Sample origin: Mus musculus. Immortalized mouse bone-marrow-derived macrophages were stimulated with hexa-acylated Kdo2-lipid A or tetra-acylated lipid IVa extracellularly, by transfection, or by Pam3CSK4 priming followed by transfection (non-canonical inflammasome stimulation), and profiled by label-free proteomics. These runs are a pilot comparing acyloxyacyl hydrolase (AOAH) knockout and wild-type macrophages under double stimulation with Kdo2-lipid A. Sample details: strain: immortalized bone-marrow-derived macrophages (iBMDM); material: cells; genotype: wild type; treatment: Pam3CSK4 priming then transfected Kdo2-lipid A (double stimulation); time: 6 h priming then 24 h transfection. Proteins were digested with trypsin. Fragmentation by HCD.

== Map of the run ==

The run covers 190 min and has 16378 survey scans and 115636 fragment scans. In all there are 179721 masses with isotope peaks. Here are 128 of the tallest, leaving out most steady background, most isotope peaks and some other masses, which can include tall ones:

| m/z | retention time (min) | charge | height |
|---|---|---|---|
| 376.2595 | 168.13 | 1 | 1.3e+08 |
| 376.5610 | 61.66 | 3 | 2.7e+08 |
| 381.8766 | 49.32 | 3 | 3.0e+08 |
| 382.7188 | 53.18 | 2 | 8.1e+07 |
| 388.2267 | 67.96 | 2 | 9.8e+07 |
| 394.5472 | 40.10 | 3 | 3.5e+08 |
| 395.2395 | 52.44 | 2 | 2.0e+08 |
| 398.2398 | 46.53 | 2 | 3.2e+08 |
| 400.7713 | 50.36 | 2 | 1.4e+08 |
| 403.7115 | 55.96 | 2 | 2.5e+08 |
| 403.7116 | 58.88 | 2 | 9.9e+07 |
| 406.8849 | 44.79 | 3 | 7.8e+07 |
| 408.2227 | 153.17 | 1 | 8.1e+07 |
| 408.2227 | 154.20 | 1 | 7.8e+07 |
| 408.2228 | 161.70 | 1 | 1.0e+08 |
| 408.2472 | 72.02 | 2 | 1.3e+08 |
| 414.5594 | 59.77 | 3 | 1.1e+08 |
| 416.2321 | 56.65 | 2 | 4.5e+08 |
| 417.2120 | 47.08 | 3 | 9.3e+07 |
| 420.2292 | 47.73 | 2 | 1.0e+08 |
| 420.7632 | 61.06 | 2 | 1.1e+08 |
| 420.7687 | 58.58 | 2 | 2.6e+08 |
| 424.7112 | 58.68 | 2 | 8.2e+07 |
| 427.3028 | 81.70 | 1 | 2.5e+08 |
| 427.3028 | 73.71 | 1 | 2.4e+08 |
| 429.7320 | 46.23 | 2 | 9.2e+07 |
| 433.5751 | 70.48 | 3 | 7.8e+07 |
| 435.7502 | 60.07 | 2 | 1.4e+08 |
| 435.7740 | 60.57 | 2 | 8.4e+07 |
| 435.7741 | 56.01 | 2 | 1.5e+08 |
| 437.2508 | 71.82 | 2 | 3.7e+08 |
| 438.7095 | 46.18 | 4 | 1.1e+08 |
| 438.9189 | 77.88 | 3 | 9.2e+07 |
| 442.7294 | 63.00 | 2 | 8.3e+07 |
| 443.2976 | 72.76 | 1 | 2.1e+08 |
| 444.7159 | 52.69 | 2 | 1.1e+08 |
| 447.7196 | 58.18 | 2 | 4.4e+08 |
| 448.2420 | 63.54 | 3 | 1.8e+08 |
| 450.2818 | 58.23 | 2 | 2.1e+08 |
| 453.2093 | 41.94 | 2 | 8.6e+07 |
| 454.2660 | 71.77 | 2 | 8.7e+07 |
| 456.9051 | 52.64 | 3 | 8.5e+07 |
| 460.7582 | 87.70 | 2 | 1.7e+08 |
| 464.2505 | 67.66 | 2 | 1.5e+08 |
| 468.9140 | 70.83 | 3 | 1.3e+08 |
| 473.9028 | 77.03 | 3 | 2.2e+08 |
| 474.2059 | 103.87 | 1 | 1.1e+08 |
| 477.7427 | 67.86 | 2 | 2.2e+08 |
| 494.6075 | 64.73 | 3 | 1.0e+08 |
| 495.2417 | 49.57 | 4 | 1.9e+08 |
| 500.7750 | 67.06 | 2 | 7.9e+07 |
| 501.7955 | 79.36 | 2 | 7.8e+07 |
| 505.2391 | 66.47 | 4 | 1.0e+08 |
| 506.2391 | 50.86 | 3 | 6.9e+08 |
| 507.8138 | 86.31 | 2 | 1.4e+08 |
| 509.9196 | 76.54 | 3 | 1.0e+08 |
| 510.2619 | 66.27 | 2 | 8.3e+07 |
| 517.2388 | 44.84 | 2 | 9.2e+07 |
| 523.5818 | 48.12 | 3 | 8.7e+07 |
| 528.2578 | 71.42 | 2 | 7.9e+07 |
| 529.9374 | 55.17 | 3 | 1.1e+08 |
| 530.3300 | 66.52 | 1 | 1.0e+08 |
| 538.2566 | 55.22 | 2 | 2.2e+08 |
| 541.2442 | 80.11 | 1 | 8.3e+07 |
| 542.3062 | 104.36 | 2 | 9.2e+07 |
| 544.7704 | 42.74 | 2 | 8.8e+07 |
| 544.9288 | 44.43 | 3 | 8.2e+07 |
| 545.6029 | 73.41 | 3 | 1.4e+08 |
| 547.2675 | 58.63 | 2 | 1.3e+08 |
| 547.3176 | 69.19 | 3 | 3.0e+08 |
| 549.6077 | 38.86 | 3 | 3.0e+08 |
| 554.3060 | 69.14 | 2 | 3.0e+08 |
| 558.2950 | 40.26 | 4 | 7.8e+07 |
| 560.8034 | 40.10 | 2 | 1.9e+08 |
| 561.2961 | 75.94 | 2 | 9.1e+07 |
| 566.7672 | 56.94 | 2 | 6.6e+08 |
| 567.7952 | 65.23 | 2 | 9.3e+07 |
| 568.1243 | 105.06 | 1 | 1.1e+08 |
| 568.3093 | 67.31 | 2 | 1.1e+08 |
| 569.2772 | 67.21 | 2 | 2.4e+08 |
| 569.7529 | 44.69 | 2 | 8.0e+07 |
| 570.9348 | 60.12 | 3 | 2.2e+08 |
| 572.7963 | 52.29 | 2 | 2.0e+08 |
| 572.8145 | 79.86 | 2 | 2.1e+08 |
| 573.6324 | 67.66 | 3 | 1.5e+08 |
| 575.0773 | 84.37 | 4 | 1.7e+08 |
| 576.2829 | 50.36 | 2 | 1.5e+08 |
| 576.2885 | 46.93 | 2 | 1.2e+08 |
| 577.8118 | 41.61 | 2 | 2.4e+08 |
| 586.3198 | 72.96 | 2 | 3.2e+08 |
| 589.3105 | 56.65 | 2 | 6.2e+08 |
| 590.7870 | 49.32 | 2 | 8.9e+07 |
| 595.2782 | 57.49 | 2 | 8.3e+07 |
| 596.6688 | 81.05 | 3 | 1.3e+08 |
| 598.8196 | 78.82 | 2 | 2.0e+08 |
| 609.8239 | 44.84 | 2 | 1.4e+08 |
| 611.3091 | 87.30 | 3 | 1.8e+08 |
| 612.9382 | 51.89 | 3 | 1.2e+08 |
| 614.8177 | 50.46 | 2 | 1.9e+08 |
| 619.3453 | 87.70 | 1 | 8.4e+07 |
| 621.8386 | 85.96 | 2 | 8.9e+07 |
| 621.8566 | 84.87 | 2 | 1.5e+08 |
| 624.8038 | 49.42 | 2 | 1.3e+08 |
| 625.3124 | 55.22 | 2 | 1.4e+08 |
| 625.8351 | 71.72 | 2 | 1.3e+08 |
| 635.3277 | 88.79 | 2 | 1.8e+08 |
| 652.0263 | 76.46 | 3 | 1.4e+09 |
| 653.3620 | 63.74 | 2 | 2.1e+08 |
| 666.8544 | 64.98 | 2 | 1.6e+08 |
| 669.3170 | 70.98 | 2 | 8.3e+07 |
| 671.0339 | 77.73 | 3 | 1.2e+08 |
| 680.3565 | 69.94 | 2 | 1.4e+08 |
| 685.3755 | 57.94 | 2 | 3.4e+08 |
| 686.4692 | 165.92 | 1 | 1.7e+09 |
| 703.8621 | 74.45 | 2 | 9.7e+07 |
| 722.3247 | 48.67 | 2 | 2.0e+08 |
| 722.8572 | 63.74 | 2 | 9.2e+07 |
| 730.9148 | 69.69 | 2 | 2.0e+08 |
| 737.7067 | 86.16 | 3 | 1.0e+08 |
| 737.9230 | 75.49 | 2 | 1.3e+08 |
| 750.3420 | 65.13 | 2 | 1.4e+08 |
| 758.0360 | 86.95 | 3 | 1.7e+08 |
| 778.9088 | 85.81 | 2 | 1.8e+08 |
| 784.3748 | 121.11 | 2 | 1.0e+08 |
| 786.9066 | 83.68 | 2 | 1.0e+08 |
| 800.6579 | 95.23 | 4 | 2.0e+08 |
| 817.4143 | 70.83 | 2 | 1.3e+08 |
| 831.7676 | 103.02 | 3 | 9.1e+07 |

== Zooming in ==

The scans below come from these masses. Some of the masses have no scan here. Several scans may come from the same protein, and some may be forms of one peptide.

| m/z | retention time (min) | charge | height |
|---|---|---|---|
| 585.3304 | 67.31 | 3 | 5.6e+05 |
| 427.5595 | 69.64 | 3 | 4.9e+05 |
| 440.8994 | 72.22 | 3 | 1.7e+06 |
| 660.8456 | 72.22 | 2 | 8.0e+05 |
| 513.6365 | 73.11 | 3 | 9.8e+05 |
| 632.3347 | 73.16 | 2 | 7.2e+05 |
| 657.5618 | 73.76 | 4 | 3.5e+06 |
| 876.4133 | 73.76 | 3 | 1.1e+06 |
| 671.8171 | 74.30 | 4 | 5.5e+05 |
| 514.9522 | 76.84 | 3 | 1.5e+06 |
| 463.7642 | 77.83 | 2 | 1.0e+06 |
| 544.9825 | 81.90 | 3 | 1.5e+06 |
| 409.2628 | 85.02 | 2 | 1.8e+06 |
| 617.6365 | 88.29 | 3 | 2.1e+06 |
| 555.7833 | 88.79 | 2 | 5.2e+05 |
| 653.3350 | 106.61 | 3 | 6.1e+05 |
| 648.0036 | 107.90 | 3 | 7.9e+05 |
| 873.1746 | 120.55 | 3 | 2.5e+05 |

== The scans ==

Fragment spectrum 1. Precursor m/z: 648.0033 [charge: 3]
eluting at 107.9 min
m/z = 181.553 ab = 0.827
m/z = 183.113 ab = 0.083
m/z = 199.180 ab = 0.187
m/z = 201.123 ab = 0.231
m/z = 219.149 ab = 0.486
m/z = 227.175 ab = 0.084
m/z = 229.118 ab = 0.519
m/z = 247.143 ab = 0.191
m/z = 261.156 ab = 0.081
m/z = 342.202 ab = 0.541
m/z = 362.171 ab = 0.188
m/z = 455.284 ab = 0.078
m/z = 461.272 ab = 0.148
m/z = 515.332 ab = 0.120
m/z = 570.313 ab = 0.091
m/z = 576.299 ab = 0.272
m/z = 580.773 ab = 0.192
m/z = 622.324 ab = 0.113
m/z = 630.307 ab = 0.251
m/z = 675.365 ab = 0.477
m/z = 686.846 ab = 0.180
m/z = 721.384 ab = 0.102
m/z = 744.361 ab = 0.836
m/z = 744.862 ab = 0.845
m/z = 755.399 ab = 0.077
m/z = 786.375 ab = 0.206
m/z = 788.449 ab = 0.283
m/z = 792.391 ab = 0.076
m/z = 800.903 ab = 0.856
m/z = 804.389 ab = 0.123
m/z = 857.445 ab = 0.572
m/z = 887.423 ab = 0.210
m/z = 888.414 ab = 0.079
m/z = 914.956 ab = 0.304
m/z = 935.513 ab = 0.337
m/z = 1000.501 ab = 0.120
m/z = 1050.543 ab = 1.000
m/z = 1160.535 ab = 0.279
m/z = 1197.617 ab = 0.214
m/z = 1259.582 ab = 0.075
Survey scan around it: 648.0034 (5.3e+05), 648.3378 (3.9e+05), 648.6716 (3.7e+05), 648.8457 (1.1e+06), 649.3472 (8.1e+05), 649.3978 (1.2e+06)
Candidate: LDIIDLVC[Carbamidomethyl]LTGQHSTEK
ID confidence: 0.99
Not ruled out: -
Source protein: Signal-transducing adaptor protein 1 (Stap1, Q9JM90)
Fragment annotation:
199.180,internal II-CO
201.123,a2
227.175,internal II
229.118,b2
342.202,b3
455.284,b4
570.313,b5
580.773,y10++
630.307,y11++
686.846,y12++
744.361,y13++
744.862,y13++ isotope
786.375,y7
792.391,y14-NH3++
800.903,y14++
857.445,y15++
887.423,y8
914.956,y16++
1000.501,y9
1160.535,y10

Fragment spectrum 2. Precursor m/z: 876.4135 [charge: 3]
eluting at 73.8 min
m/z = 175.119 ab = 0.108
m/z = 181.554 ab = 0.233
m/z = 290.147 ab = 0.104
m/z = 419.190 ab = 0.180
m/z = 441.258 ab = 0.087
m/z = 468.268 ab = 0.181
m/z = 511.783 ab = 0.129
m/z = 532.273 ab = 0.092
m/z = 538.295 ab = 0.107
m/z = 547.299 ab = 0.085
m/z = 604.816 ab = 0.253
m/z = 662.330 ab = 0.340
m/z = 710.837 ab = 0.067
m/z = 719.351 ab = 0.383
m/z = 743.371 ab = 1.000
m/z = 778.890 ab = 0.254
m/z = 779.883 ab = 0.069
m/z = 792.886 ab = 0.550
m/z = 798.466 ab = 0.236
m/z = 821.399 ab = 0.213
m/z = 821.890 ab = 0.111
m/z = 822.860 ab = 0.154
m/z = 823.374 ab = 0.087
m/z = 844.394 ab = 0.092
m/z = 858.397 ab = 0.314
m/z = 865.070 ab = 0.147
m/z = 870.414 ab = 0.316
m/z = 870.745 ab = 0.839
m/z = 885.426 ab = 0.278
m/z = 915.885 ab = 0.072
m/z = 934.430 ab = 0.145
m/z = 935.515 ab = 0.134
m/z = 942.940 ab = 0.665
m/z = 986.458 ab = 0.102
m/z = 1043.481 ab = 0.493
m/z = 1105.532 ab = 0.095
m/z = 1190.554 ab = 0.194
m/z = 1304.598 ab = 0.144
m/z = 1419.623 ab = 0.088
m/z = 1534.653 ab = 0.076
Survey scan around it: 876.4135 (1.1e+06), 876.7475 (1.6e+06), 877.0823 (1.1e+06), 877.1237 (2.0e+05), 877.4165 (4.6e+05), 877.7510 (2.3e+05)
Candidate: GNLRPFIHSADDNFGQDPNIEDR
ID confidence: 0.99
Not ruled out: -
Source protein: Signal-transducing adaptor protein 1 (Stap1, Q9JM90)
Fragment annotation:
175.119,y1
290.147,y2
419.190,y3
441.258,b4
468.268,b8++
511.783,b9++
532.273,y4
538.295,b10-H2O++
547.299,b10++
604.816,b11++
662.330,b12++
710.837,b13-NH3++
719.351,b13++
743.371,y6
792.886,b14++
798.466,b7
821.399,b15++
858.397,y7
870.414,parent-H2O+++
870.745,parent-NH3+++
885.426,b16++
934.430,b17-NH3++
942.940,b17++
986.458,y8
1043.481,y9
1190.554,y10
1304.598,y11
1419.623,y12
1534.653,y13

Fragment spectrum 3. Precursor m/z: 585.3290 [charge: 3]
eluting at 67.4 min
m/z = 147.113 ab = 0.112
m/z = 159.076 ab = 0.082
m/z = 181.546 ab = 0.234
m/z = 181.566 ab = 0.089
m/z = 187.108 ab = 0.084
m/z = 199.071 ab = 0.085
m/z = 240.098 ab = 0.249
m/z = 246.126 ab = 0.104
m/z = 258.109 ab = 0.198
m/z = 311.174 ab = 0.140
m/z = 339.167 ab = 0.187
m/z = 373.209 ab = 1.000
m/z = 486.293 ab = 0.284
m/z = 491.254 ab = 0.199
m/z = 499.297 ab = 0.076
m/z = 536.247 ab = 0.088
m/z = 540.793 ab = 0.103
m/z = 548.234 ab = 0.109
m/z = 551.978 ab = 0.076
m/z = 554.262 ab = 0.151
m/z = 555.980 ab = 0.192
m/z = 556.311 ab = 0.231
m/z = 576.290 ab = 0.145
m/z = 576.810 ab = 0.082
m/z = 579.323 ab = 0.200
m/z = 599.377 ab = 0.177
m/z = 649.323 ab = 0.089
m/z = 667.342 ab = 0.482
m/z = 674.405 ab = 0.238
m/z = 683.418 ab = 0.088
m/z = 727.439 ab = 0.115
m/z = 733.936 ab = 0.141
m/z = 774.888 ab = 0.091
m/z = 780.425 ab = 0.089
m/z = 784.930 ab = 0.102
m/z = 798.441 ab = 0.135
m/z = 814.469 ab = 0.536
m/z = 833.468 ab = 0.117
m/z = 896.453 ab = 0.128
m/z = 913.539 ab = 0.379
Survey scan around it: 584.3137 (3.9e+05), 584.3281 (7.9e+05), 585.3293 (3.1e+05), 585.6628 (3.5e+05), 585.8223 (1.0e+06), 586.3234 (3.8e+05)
Candidate: TGETVKVEHVVSVLEK
ID confidence: 0.90
Not ruled out: -
Source protein: UDP-glucose:glycoprotein glucosyltransferase 1 (Uggt1, Q6P5E4)
Fragment annotation:
147.113,y1
159.076,b2
491.254,b9++
540.793,b10++
579.323,parent-H2O+++
674.405,y6
683.418,y12++
733.936,y13++
798.441,y14++
Another precursor seems to contribute: EQVSQLLPEK (2+, m/z 585.82): b2 258.109, y3 373.209, y4 486.293, y5 599.377, y6 727.439, y7 814.469, y8 913.539

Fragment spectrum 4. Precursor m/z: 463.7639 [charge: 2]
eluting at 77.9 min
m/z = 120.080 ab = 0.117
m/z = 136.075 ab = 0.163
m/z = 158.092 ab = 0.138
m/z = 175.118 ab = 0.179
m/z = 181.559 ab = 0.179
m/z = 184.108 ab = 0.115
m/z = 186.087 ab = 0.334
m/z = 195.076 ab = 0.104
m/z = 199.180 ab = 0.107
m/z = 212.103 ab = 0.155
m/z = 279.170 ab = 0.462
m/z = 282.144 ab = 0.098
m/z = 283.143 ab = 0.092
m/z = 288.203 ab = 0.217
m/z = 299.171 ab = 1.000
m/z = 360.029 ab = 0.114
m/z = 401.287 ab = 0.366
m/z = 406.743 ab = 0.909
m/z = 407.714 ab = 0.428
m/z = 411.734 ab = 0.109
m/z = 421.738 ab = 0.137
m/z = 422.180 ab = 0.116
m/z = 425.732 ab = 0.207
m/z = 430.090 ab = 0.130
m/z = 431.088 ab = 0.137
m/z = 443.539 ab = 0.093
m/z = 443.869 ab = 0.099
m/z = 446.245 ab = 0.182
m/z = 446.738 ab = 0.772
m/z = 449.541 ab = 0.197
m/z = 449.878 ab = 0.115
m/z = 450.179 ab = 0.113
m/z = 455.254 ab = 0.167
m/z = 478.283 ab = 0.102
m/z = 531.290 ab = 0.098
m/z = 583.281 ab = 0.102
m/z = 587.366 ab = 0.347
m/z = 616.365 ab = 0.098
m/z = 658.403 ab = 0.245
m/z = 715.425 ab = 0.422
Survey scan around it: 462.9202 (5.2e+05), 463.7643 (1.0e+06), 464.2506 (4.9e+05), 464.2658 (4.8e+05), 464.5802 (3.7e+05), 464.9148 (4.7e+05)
Candidate: NPGAWILR
ID confidence: 0.99
Not ruled out: -
Source protein: UDP-glucose:glycoprotein glucosyltransferase 1 (Uggt1, Q6P5E4)
Fragment annotation:
158.092,y1-NH3
175.118,y1
184.108,a2
195.076,b2-NH3
212.103,b2
288.203,y2
401.287,y3
406.743,y7++
455.254,parent-NH3++
587.366,y4
658.403,y5
715.425,y6

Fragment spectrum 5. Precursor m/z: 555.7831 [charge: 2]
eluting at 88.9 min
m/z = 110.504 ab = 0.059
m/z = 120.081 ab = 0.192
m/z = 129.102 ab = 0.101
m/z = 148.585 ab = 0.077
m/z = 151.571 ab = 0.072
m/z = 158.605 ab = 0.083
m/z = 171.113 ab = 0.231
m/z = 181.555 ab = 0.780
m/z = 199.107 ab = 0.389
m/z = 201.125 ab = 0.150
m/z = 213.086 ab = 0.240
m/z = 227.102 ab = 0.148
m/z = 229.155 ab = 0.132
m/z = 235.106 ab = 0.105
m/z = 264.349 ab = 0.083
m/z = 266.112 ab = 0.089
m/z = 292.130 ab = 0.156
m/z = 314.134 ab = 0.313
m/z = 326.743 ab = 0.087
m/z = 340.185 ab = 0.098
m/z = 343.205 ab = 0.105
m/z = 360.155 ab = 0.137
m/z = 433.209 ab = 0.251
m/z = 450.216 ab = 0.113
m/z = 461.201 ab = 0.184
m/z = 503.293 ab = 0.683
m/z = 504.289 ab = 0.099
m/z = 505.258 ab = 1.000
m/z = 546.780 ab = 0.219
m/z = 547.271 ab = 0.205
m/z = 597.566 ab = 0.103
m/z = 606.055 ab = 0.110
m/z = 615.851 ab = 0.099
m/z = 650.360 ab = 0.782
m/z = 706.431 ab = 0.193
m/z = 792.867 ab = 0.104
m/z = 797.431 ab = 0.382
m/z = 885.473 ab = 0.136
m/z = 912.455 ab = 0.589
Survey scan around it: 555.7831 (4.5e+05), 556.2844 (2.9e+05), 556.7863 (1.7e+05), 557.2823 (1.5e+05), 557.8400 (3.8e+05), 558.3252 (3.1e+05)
Candidate: TPDFFGSALR
ID confidence: 0.99
Not ruled out: -
Source protein: Integrin alpha-5 (Itga5, P11688)
Fragment annotation:
120.081,F immonium
171.113,a2
199.107,b2
213.086,internal PD
292.130,internal FGS
314.134,b3
360.155,internal PDF
433.209,a4
461.201,b4
503.293,y5
505.258,y9++
546.780,parent-H2O++
547.271,parent-NH3++
650.360,y6
797.431,y7
912.455,y8

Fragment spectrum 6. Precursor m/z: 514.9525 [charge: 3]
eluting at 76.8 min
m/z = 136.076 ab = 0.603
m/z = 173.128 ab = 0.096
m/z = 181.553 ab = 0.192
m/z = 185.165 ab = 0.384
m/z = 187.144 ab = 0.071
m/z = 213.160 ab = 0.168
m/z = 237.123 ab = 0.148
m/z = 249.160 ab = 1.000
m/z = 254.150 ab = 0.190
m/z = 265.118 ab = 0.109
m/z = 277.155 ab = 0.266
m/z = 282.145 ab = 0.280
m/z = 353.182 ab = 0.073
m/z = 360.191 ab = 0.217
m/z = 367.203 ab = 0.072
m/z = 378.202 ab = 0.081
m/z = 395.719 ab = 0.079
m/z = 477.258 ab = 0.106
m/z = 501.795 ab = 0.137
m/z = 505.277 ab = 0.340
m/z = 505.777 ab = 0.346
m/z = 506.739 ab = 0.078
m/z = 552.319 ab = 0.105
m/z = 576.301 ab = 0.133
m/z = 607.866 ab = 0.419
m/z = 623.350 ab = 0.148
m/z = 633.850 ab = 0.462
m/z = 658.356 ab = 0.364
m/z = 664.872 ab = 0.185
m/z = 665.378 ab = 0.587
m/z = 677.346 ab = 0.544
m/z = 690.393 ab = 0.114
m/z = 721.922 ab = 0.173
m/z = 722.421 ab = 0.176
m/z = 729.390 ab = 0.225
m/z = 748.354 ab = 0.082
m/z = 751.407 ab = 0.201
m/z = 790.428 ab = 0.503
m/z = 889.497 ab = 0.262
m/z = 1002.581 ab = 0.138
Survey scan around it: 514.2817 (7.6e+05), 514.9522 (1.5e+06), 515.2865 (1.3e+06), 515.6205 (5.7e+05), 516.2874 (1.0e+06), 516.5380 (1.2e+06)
Candidate: YLYTLVITDK[Carbamidomethyl]EK
ID confidence: 0.30
Not ruled out: YLYTLVITDKEK[Carbamidomethyl] (0.15); YLYTLVITDKE[Carbamidomethyl]K (0.15); YLYTLVITD[Carbamidomethyl]KEK (0.15)
Localization is not certain.
Source protein: Large ribosomal subunit protein eL38 (Rpl38, Q9JJI8), if the peptide is right
Fragment annotation for the first candidate:
136.076,Y immonium
185.165,internal LV-CO
213.160,internal LV
237.123,internal YT-CO
249.160,a2
265.118,internal YT
277.155,b2
360.191,internal LYT-H2O
378.202,internal LYT
395.719,y6++
501.795,y8++
552.319,y9++
576.301,y4
633.850,y10++
677.346,y5
690.393,y11++
790.428,y6
889.497,y7
1002.581,y8

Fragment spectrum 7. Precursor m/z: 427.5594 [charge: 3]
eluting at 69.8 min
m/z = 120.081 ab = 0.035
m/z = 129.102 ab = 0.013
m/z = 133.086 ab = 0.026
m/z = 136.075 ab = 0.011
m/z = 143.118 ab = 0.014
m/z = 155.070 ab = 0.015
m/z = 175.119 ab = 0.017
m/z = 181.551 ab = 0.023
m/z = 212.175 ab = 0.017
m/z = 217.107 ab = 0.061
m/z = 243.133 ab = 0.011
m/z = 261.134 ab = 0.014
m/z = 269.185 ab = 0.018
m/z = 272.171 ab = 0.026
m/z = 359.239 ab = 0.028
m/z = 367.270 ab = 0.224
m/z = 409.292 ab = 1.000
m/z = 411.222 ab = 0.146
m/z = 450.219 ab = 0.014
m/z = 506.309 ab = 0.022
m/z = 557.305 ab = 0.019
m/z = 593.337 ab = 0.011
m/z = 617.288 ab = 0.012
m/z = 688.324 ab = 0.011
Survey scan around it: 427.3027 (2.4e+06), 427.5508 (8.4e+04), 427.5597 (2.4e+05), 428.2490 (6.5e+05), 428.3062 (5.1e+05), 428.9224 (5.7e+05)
Candidate: KPFEDASFALR
ID confidence: 0.90
Not ruled out: -
Source protein: Peptidyl-prolyl cis-trans isomerase NIMA-interacting 1 (Pin1, Q9QUR7)
Fragment annotation:
120.081,F immonium
175.119,y1
359.239,y3
506.309,y4
593.337,y5
617.288,b5
688.324,b6

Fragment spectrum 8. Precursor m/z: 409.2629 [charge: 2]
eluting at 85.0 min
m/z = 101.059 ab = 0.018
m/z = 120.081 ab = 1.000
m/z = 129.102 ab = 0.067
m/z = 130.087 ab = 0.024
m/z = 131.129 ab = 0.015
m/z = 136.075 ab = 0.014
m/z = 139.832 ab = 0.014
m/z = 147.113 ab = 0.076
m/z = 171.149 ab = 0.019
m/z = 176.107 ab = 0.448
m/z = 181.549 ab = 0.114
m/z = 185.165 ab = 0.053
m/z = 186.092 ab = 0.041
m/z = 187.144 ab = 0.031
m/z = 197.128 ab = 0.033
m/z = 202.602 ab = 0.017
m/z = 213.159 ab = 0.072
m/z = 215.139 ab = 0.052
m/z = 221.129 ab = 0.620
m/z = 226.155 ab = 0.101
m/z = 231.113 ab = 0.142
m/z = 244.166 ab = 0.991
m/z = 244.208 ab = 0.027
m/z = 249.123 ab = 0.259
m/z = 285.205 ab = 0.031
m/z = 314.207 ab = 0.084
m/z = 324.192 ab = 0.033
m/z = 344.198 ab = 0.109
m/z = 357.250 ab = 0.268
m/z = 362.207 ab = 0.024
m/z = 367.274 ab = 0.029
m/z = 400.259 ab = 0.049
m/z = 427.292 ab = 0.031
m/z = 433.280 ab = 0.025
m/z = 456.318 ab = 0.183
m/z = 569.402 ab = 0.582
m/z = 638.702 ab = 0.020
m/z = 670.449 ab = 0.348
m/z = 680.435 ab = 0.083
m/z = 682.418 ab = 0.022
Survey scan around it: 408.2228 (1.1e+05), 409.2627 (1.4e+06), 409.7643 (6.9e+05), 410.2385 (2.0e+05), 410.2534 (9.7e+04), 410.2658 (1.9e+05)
Candidate: FTLVLPK
ID confidence: 0.99
Not ruled out: -
Source protein: Signal-transducing adaptor protein 1 (Stap1, Q9JM90)
Fragment annotation:
120.081,F immonium
129.102,y1-H2O
130.087,y1-NH3
147.113,y1
185.165,internal LV-CO
187.144,internal TL-CO
197.128,internal TL-H2O
213.159,internal LV
215.139,internal TL
221.129,a2
226.155,y2-H2O
231.113,b2-H2O
244.166,y2
249.123,b2
285.205,y5++
314.207,internal TLV
344.198,b3-H2O
357.250,y3
362.207,b3
400.259,parent-H2O++
427.292,internal TLVL
456.318,y4
569.402,y5
670.449,y6

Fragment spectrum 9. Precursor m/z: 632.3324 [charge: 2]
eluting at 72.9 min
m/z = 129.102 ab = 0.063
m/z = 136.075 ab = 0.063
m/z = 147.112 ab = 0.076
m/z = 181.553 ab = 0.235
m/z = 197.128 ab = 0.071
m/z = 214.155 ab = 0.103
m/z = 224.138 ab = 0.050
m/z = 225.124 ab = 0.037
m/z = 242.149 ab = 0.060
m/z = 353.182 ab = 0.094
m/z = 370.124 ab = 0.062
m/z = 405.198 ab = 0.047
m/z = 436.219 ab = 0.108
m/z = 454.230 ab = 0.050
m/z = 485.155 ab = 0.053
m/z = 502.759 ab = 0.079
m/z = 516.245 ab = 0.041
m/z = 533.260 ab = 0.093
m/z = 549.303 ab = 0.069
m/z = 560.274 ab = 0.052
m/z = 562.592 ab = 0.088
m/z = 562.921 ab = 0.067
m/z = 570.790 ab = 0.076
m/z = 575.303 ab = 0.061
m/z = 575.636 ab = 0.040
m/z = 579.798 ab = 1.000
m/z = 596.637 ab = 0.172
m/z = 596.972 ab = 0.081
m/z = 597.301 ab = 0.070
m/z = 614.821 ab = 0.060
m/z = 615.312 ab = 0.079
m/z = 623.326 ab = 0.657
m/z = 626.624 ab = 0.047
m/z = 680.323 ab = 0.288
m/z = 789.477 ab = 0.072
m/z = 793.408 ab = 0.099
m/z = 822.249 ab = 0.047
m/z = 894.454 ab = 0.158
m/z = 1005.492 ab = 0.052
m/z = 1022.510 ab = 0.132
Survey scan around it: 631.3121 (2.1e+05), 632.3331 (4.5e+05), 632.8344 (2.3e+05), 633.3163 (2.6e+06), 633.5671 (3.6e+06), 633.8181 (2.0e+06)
Candidate: QLQTLFQEEK
ID confidence: 0.99
Not ruled out: -
Source protein: UDP-glucose:glycoprotein glucosyltransferase 1 (Uggt1, Q6P5E4)
Fragment annotation:
129.102,y1-H2O
147.112,y1
214.155,a2
224.138,b2-H2O
225.124,b2-NH3
242.149,b2
353.182,b3-NH3
405.198,y3
454.230,b4-NH3
502.759,y8-H2O++
533.260,y4
623.326,parent-H2O++
680.323,y5
793.408,y6
894.454,y7
1005.492,y8-NH3
1022.510,y8

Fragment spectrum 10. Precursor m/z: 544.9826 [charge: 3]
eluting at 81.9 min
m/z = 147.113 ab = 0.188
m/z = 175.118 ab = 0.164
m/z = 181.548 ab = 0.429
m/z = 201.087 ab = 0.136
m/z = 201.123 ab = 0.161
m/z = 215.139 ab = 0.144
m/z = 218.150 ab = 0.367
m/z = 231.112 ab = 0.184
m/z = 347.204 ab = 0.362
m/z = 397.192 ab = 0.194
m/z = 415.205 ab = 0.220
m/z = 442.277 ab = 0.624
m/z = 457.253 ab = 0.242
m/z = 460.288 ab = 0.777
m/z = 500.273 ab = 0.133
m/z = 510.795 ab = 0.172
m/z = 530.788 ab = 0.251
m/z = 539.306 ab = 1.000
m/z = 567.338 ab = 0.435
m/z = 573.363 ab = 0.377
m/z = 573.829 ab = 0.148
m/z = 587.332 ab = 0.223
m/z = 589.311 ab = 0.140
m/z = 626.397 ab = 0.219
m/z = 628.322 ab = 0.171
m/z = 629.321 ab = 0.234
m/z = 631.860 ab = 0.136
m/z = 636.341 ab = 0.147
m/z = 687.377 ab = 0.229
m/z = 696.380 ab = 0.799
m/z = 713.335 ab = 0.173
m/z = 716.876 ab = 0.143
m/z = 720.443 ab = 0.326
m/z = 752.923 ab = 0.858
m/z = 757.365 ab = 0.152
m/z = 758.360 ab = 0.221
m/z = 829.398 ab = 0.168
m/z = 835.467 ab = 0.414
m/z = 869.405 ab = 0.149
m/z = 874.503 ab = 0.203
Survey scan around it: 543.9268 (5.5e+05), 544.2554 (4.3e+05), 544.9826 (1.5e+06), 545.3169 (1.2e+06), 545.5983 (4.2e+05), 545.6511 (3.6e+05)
Candidate: KIEEIK[Carbamidomethyl]DFLLTAR
ID confidence: 0.90
Not ruled out: -
Source protein: Large ribosomal subunit protein eL38 (Rpl38, Q9JJI8)
Fragment annotation:
175.118,y1
215.139,internal LT
347.204,y3
442.277,y4-H2O
457.253,b7++
460.288,y4
500.273,b4
510.795,y8++
530.788,b8++
539.306,parent-NH3+++
567.338,y9++
587.332,b9++
631.860,y10++
687.377,y11-H2O++
696.380,y11++
720.443,y6
752.923,y12++
835.467,y7

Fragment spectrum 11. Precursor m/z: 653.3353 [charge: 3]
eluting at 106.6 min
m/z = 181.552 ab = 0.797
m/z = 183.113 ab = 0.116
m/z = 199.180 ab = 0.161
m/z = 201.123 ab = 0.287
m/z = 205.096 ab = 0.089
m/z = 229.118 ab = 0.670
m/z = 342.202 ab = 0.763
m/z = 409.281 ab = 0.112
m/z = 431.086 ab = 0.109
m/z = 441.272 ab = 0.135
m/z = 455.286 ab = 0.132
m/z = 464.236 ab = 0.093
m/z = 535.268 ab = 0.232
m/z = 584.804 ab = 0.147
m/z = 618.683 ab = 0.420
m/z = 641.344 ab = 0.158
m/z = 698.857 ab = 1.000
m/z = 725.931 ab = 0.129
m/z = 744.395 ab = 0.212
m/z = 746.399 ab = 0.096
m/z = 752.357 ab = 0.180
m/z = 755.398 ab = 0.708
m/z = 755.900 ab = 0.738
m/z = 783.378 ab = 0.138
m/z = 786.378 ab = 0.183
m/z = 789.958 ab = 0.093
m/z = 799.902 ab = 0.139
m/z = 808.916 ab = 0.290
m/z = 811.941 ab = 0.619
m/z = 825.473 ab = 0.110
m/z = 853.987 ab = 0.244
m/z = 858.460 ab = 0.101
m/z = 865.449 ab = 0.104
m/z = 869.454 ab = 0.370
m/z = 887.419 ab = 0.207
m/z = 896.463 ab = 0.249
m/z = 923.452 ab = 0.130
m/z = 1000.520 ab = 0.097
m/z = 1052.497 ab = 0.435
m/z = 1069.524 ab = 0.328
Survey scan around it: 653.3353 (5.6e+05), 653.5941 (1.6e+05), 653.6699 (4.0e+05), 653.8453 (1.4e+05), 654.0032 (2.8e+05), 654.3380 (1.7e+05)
Candidate: no confident match

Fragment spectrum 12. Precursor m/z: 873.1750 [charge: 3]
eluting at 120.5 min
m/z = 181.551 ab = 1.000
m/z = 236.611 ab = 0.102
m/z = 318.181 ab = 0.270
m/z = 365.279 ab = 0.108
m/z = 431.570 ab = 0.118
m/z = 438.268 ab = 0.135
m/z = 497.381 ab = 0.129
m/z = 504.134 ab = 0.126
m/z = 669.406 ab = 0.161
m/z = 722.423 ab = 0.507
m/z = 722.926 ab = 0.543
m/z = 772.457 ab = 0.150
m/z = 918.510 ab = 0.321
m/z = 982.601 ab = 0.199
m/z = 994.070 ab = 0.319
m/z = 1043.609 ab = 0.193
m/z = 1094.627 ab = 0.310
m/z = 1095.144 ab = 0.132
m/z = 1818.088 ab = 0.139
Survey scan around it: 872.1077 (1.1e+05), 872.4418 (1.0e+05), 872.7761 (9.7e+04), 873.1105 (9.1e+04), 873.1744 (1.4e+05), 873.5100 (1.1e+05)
Candidate: GFILTVTELTVPQHVSLLPGQVIR
ID confidence: 0.90
Not ruled out: -
Source protein: Signal-transducing adaptor protein 1 (Stap1, Q9JM90)
Fragment annotation:
318.181,b3
669.406,y6
722.423,y13++
722.926,y13++ isotope
918.510,b17++
982.601,y9
994.070,y18++
1043.609,y19++

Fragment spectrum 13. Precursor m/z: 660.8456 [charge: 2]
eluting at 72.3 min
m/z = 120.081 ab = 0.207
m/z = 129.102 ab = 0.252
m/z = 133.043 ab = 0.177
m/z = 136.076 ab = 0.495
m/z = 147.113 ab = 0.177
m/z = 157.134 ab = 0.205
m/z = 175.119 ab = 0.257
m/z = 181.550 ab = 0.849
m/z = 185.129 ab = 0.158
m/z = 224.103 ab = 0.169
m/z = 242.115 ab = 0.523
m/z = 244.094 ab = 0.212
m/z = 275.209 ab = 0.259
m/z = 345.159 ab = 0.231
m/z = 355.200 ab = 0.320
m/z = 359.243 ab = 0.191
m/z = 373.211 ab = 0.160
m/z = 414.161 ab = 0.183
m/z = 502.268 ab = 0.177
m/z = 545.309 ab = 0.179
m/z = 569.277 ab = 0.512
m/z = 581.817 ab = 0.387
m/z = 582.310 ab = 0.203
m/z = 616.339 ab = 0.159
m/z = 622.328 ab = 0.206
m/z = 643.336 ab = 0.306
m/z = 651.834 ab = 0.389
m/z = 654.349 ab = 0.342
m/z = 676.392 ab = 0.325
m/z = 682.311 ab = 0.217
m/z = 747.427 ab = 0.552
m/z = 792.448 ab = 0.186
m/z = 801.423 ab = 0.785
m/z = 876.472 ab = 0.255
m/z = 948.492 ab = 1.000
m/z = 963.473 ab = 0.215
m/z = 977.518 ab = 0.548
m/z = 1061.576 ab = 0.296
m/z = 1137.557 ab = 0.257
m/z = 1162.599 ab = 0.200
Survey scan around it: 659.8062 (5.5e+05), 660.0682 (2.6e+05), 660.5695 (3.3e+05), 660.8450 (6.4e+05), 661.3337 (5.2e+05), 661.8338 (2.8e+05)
Candidate: GTTLFFYTDKK
ID confidence: 0.99
Not ruled out: -
Source protein: Signal-transducing adaptor protein 1 (Stap1, Q9JM90)
Fragment annotation:
120.081,F immonium
129.102,y1-H2O
136.076,Y immonium
147.113,y1
242.115,b3-H2O
275.209,y2
355.200,b4-H2O
373.211,b4
502.268,b5-H2O
581.817,y9++
651.834,parent-H2O++
654.349,y5
801.423,y6
948.492,y7
1061.576,y8
1162.599,y9
Another precursor seems to contribute: AIC[Carbamidomethyl]TEAGLM[Oxidation]ALR (2+, m/z 661.33): y1 175.119, b2 185.129, b3 345.159, y3 359.243, y7 747.427, y8 876.472, y9 977.518

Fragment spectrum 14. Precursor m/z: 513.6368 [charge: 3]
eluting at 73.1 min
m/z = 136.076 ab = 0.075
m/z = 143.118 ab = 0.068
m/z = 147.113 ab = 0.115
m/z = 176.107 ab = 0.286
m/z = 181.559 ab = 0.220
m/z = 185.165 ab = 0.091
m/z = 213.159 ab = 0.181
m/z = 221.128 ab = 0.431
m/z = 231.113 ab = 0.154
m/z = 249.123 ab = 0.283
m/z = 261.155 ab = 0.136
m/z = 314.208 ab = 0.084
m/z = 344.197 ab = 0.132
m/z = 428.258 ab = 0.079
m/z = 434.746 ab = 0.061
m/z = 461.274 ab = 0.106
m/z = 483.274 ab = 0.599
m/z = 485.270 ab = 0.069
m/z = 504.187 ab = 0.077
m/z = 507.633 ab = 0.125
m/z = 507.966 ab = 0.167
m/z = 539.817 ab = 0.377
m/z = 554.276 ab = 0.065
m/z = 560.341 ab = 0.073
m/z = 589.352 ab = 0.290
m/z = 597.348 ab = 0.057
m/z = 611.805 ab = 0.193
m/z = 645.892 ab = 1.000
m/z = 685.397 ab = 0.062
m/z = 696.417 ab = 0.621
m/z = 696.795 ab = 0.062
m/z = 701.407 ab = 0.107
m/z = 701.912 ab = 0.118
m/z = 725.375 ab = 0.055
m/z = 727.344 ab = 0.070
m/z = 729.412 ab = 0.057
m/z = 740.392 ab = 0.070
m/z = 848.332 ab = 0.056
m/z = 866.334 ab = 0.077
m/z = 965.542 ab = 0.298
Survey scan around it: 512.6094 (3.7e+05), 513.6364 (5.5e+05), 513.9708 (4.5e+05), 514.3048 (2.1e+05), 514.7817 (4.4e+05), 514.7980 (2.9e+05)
Relative to scan 8, the neutral mass is about 721.38 Da heavier. Shared peaks include scan 8's b2 and y1. Moved by the same mass, divided by the ion's charge: that scan's y2 to 965.542 (y8 here), y5++ to 645.892 (y11++ here).
Candidate: FTLVLPKEEVHVK
ID confidence: 0.99
Not ruled out: -
Source protein: Signal-transducing adaptor protein 1 (Stap1, Q9JM90)
Fragment annotation:
147.113,y1
185.165,internal LV-CO
213.159,internal LV
221.128,a2
231.113,b2-H2O
249.123,b2
314.208,internal TLV
344.197,b3-H2O
434.746,y7++
461.274,b4
483.274,y8++
507.633,parent-H2O+++
507.966,parent-NH3+++
539.817,y9++
589.352,y10++
645.892,y11++
696.417,y12++
740.392,y6
965.542,y8

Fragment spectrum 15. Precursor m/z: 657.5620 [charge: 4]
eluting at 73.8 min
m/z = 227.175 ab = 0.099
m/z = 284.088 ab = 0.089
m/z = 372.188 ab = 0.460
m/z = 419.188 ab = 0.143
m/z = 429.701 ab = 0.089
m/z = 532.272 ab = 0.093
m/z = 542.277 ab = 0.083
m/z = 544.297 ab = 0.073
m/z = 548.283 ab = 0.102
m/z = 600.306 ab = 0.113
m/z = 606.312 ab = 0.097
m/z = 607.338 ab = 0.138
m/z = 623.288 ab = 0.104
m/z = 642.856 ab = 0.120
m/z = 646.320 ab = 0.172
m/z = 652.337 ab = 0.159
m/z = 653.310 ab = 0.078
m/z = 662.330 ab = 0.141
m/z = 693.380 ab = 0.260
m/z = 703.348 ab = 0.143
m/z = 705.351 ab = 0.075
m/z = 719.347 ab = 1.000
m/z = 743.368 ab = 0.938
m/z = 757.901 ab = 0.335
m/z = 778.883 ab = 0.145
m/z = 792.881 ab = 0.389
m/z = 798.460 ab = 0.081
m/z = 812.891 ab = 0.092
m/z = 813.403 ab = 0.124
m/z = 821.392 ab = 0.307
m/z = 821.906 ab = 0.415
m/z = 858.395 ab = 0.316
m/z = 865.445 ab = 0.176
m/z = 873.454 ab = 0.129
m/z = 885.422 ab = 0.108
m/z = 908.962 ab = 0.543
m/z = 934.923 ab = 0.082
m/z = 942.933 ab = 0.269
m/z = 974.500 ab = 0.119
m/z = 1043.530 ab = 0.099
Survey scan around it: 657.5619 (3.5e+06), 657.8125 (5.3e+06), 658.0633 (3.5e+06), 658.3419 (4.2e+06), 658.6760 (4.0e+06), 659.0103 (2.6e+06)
Same neutral mass as scan 2, in a different charge state and at about the same time. The peaks in common include that scan's b14++, b15++, b16++, b17++, y3, y4, y6 and y7.
Candidate: GNLRPFIHSADDNFGQDPNIEDR
ID confidence: 0.90
Not ruled out: -
Source protein: Signal-transducing adaptor protein 1 (Stap1, Q9JM90)
Fragment annotation:
372.188,y6++
419.188,y3
429.701,y7++
532.272,y4
646.320,y5
653.310,parent-NH3++++
662.330,b12++
719.347,b13++
743.368,y6
792.881,b14++
798.460,b7
821.392,b15++
858.395,y7
885.422,b16++
942.933,b17++

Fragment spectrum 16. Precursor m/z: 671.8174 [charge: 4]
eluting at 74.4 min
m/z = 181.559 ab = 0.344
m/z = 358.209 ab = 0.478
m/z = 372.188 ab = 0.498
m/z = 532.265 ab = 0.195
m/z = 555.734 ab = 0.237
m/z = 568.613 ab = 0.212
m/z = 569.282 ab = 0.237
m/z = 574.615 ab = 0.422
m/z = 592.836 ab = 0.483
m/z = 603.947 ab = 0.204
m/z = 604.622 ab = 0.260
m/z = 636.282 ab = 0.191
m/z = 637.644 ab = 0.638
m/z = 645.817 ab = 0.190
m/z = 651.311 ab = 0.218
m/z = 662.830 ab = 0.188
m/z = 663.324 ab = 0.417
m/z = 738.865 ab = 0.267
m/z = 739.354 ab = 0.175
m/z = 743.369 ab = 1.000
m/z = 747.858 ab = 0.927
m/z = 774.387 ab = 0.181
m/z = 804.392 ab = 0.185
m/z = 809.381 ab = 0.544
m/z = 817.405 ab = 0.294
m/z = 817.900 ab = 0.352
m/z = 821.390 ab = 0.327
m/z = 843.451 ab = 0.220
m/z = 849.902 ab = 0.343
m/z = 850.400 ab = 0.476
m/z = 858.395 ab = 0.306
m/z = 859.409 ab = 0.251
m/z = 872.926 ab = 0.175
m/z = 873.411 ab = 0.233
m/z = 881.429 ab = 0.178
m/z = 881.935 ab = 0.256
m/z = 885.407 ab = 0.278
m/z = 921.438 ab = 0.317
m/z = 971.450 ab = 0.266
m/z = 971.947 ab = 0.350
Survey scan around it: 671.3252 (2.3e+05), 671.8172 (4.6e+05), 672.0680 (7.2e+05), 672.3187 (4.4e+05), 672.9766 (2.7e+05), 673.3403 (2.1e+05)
Candidate: GNLRPFIH[Carbamidomethyl]SADDNFGQDPNIEDR
ID confidence: 0.15
Not ruled out: GNLRPFIHSAD[Carbamidomethyl]DNFGQDPNIEDR (0.05); GNLRPFIHSADD[Carbamidomethyl]NFGQDPNIEDR (0.05)
Localization is not certain.
Source protein: Signal-transducing adaptor protein 1 (Stap1, Q9JM90), if the peptide is right
Fragment annotation for the first candidate:
372.188,y6++
743.369,y6
747.858,b13++
821.390,b14++
849.902,b15++
850.400,b15++ isotope
858.395,y7
971.450,b17++
971.947,b17++ isotope

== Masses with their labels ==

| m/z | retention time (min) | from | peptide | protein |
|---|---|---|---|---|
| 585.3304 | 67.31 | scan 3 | TGETVKVEHVVSVLEK | Uggt1 |
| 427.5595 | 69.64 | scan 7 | KPFEDASFALR | Pin1 |
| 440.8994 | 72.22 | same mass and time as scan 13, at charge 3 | GTTLFFYTDKK | Stap1 |
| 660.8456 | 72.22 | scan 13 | GTTLFFYTDKK | Stap1 |
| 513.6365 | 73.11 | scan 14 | FTLVLPKEEVHVK | Stap1 |
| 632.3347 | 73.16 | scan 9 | QLQTLFQEEK | Uggt1 |
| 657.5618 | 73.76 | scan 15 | GNLRPFIHSADDNFGQDPNIEDR | Stap1 |
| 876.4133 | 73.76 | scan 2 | GNLRPFIHSADDNFGQDPNIEDR | Stap1 |
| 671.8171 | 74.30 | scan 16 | GNLRPFIH[Carbamidomethyl]SADDNFGQDPNIEDR (only a guess) | Stap1, if the peptide is right |
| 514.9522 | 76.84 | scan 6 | YLYTLVITDK[Carbamidomethyl]EK (only a guess) | Rpl38, if the peptide is right |
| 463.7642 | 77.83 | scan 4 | NPGAWILR | Uggt1 |
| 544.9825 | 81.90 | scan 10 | KIEEIK[Carbamidomethyl]DFLLTAR | Rpl38 |
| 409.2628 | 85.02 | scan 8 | FTLVLPK | Stap1 |
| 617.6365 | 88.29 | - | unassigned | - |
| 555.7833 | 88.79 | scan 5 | TPDFFGSALR | Itga5 |
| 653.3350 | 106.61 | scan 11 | unassigned | - |
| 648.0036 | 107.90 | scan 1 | LDIIDLVC[Carbamidomethyl]LTGQHSTEK | Stap1 |
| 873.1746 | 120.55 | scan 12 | GFILTVTELTVPQHVSLLPGQVIR | Stap1 |

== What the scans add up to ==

- Scans 1, 2, 8, 12, 13, 14 and 15: 6 peptides of Signal-transducing adaptor protein 1 (Stap1, Q9JM90). These scans cover residues 51-61, 69-85, 90-102, 114-137 and 264-286 of its 297 residues. Scan 16 may belong here too.
- Scans 3, 4 and 9: 3 peptides of UDP-glucose:glycoprotein glucosyltransferase 1 (Uggt1, Q6P5E4). These scans cover residues 580-595, 1159-1166 and 1522-1531 of its 1551 residues.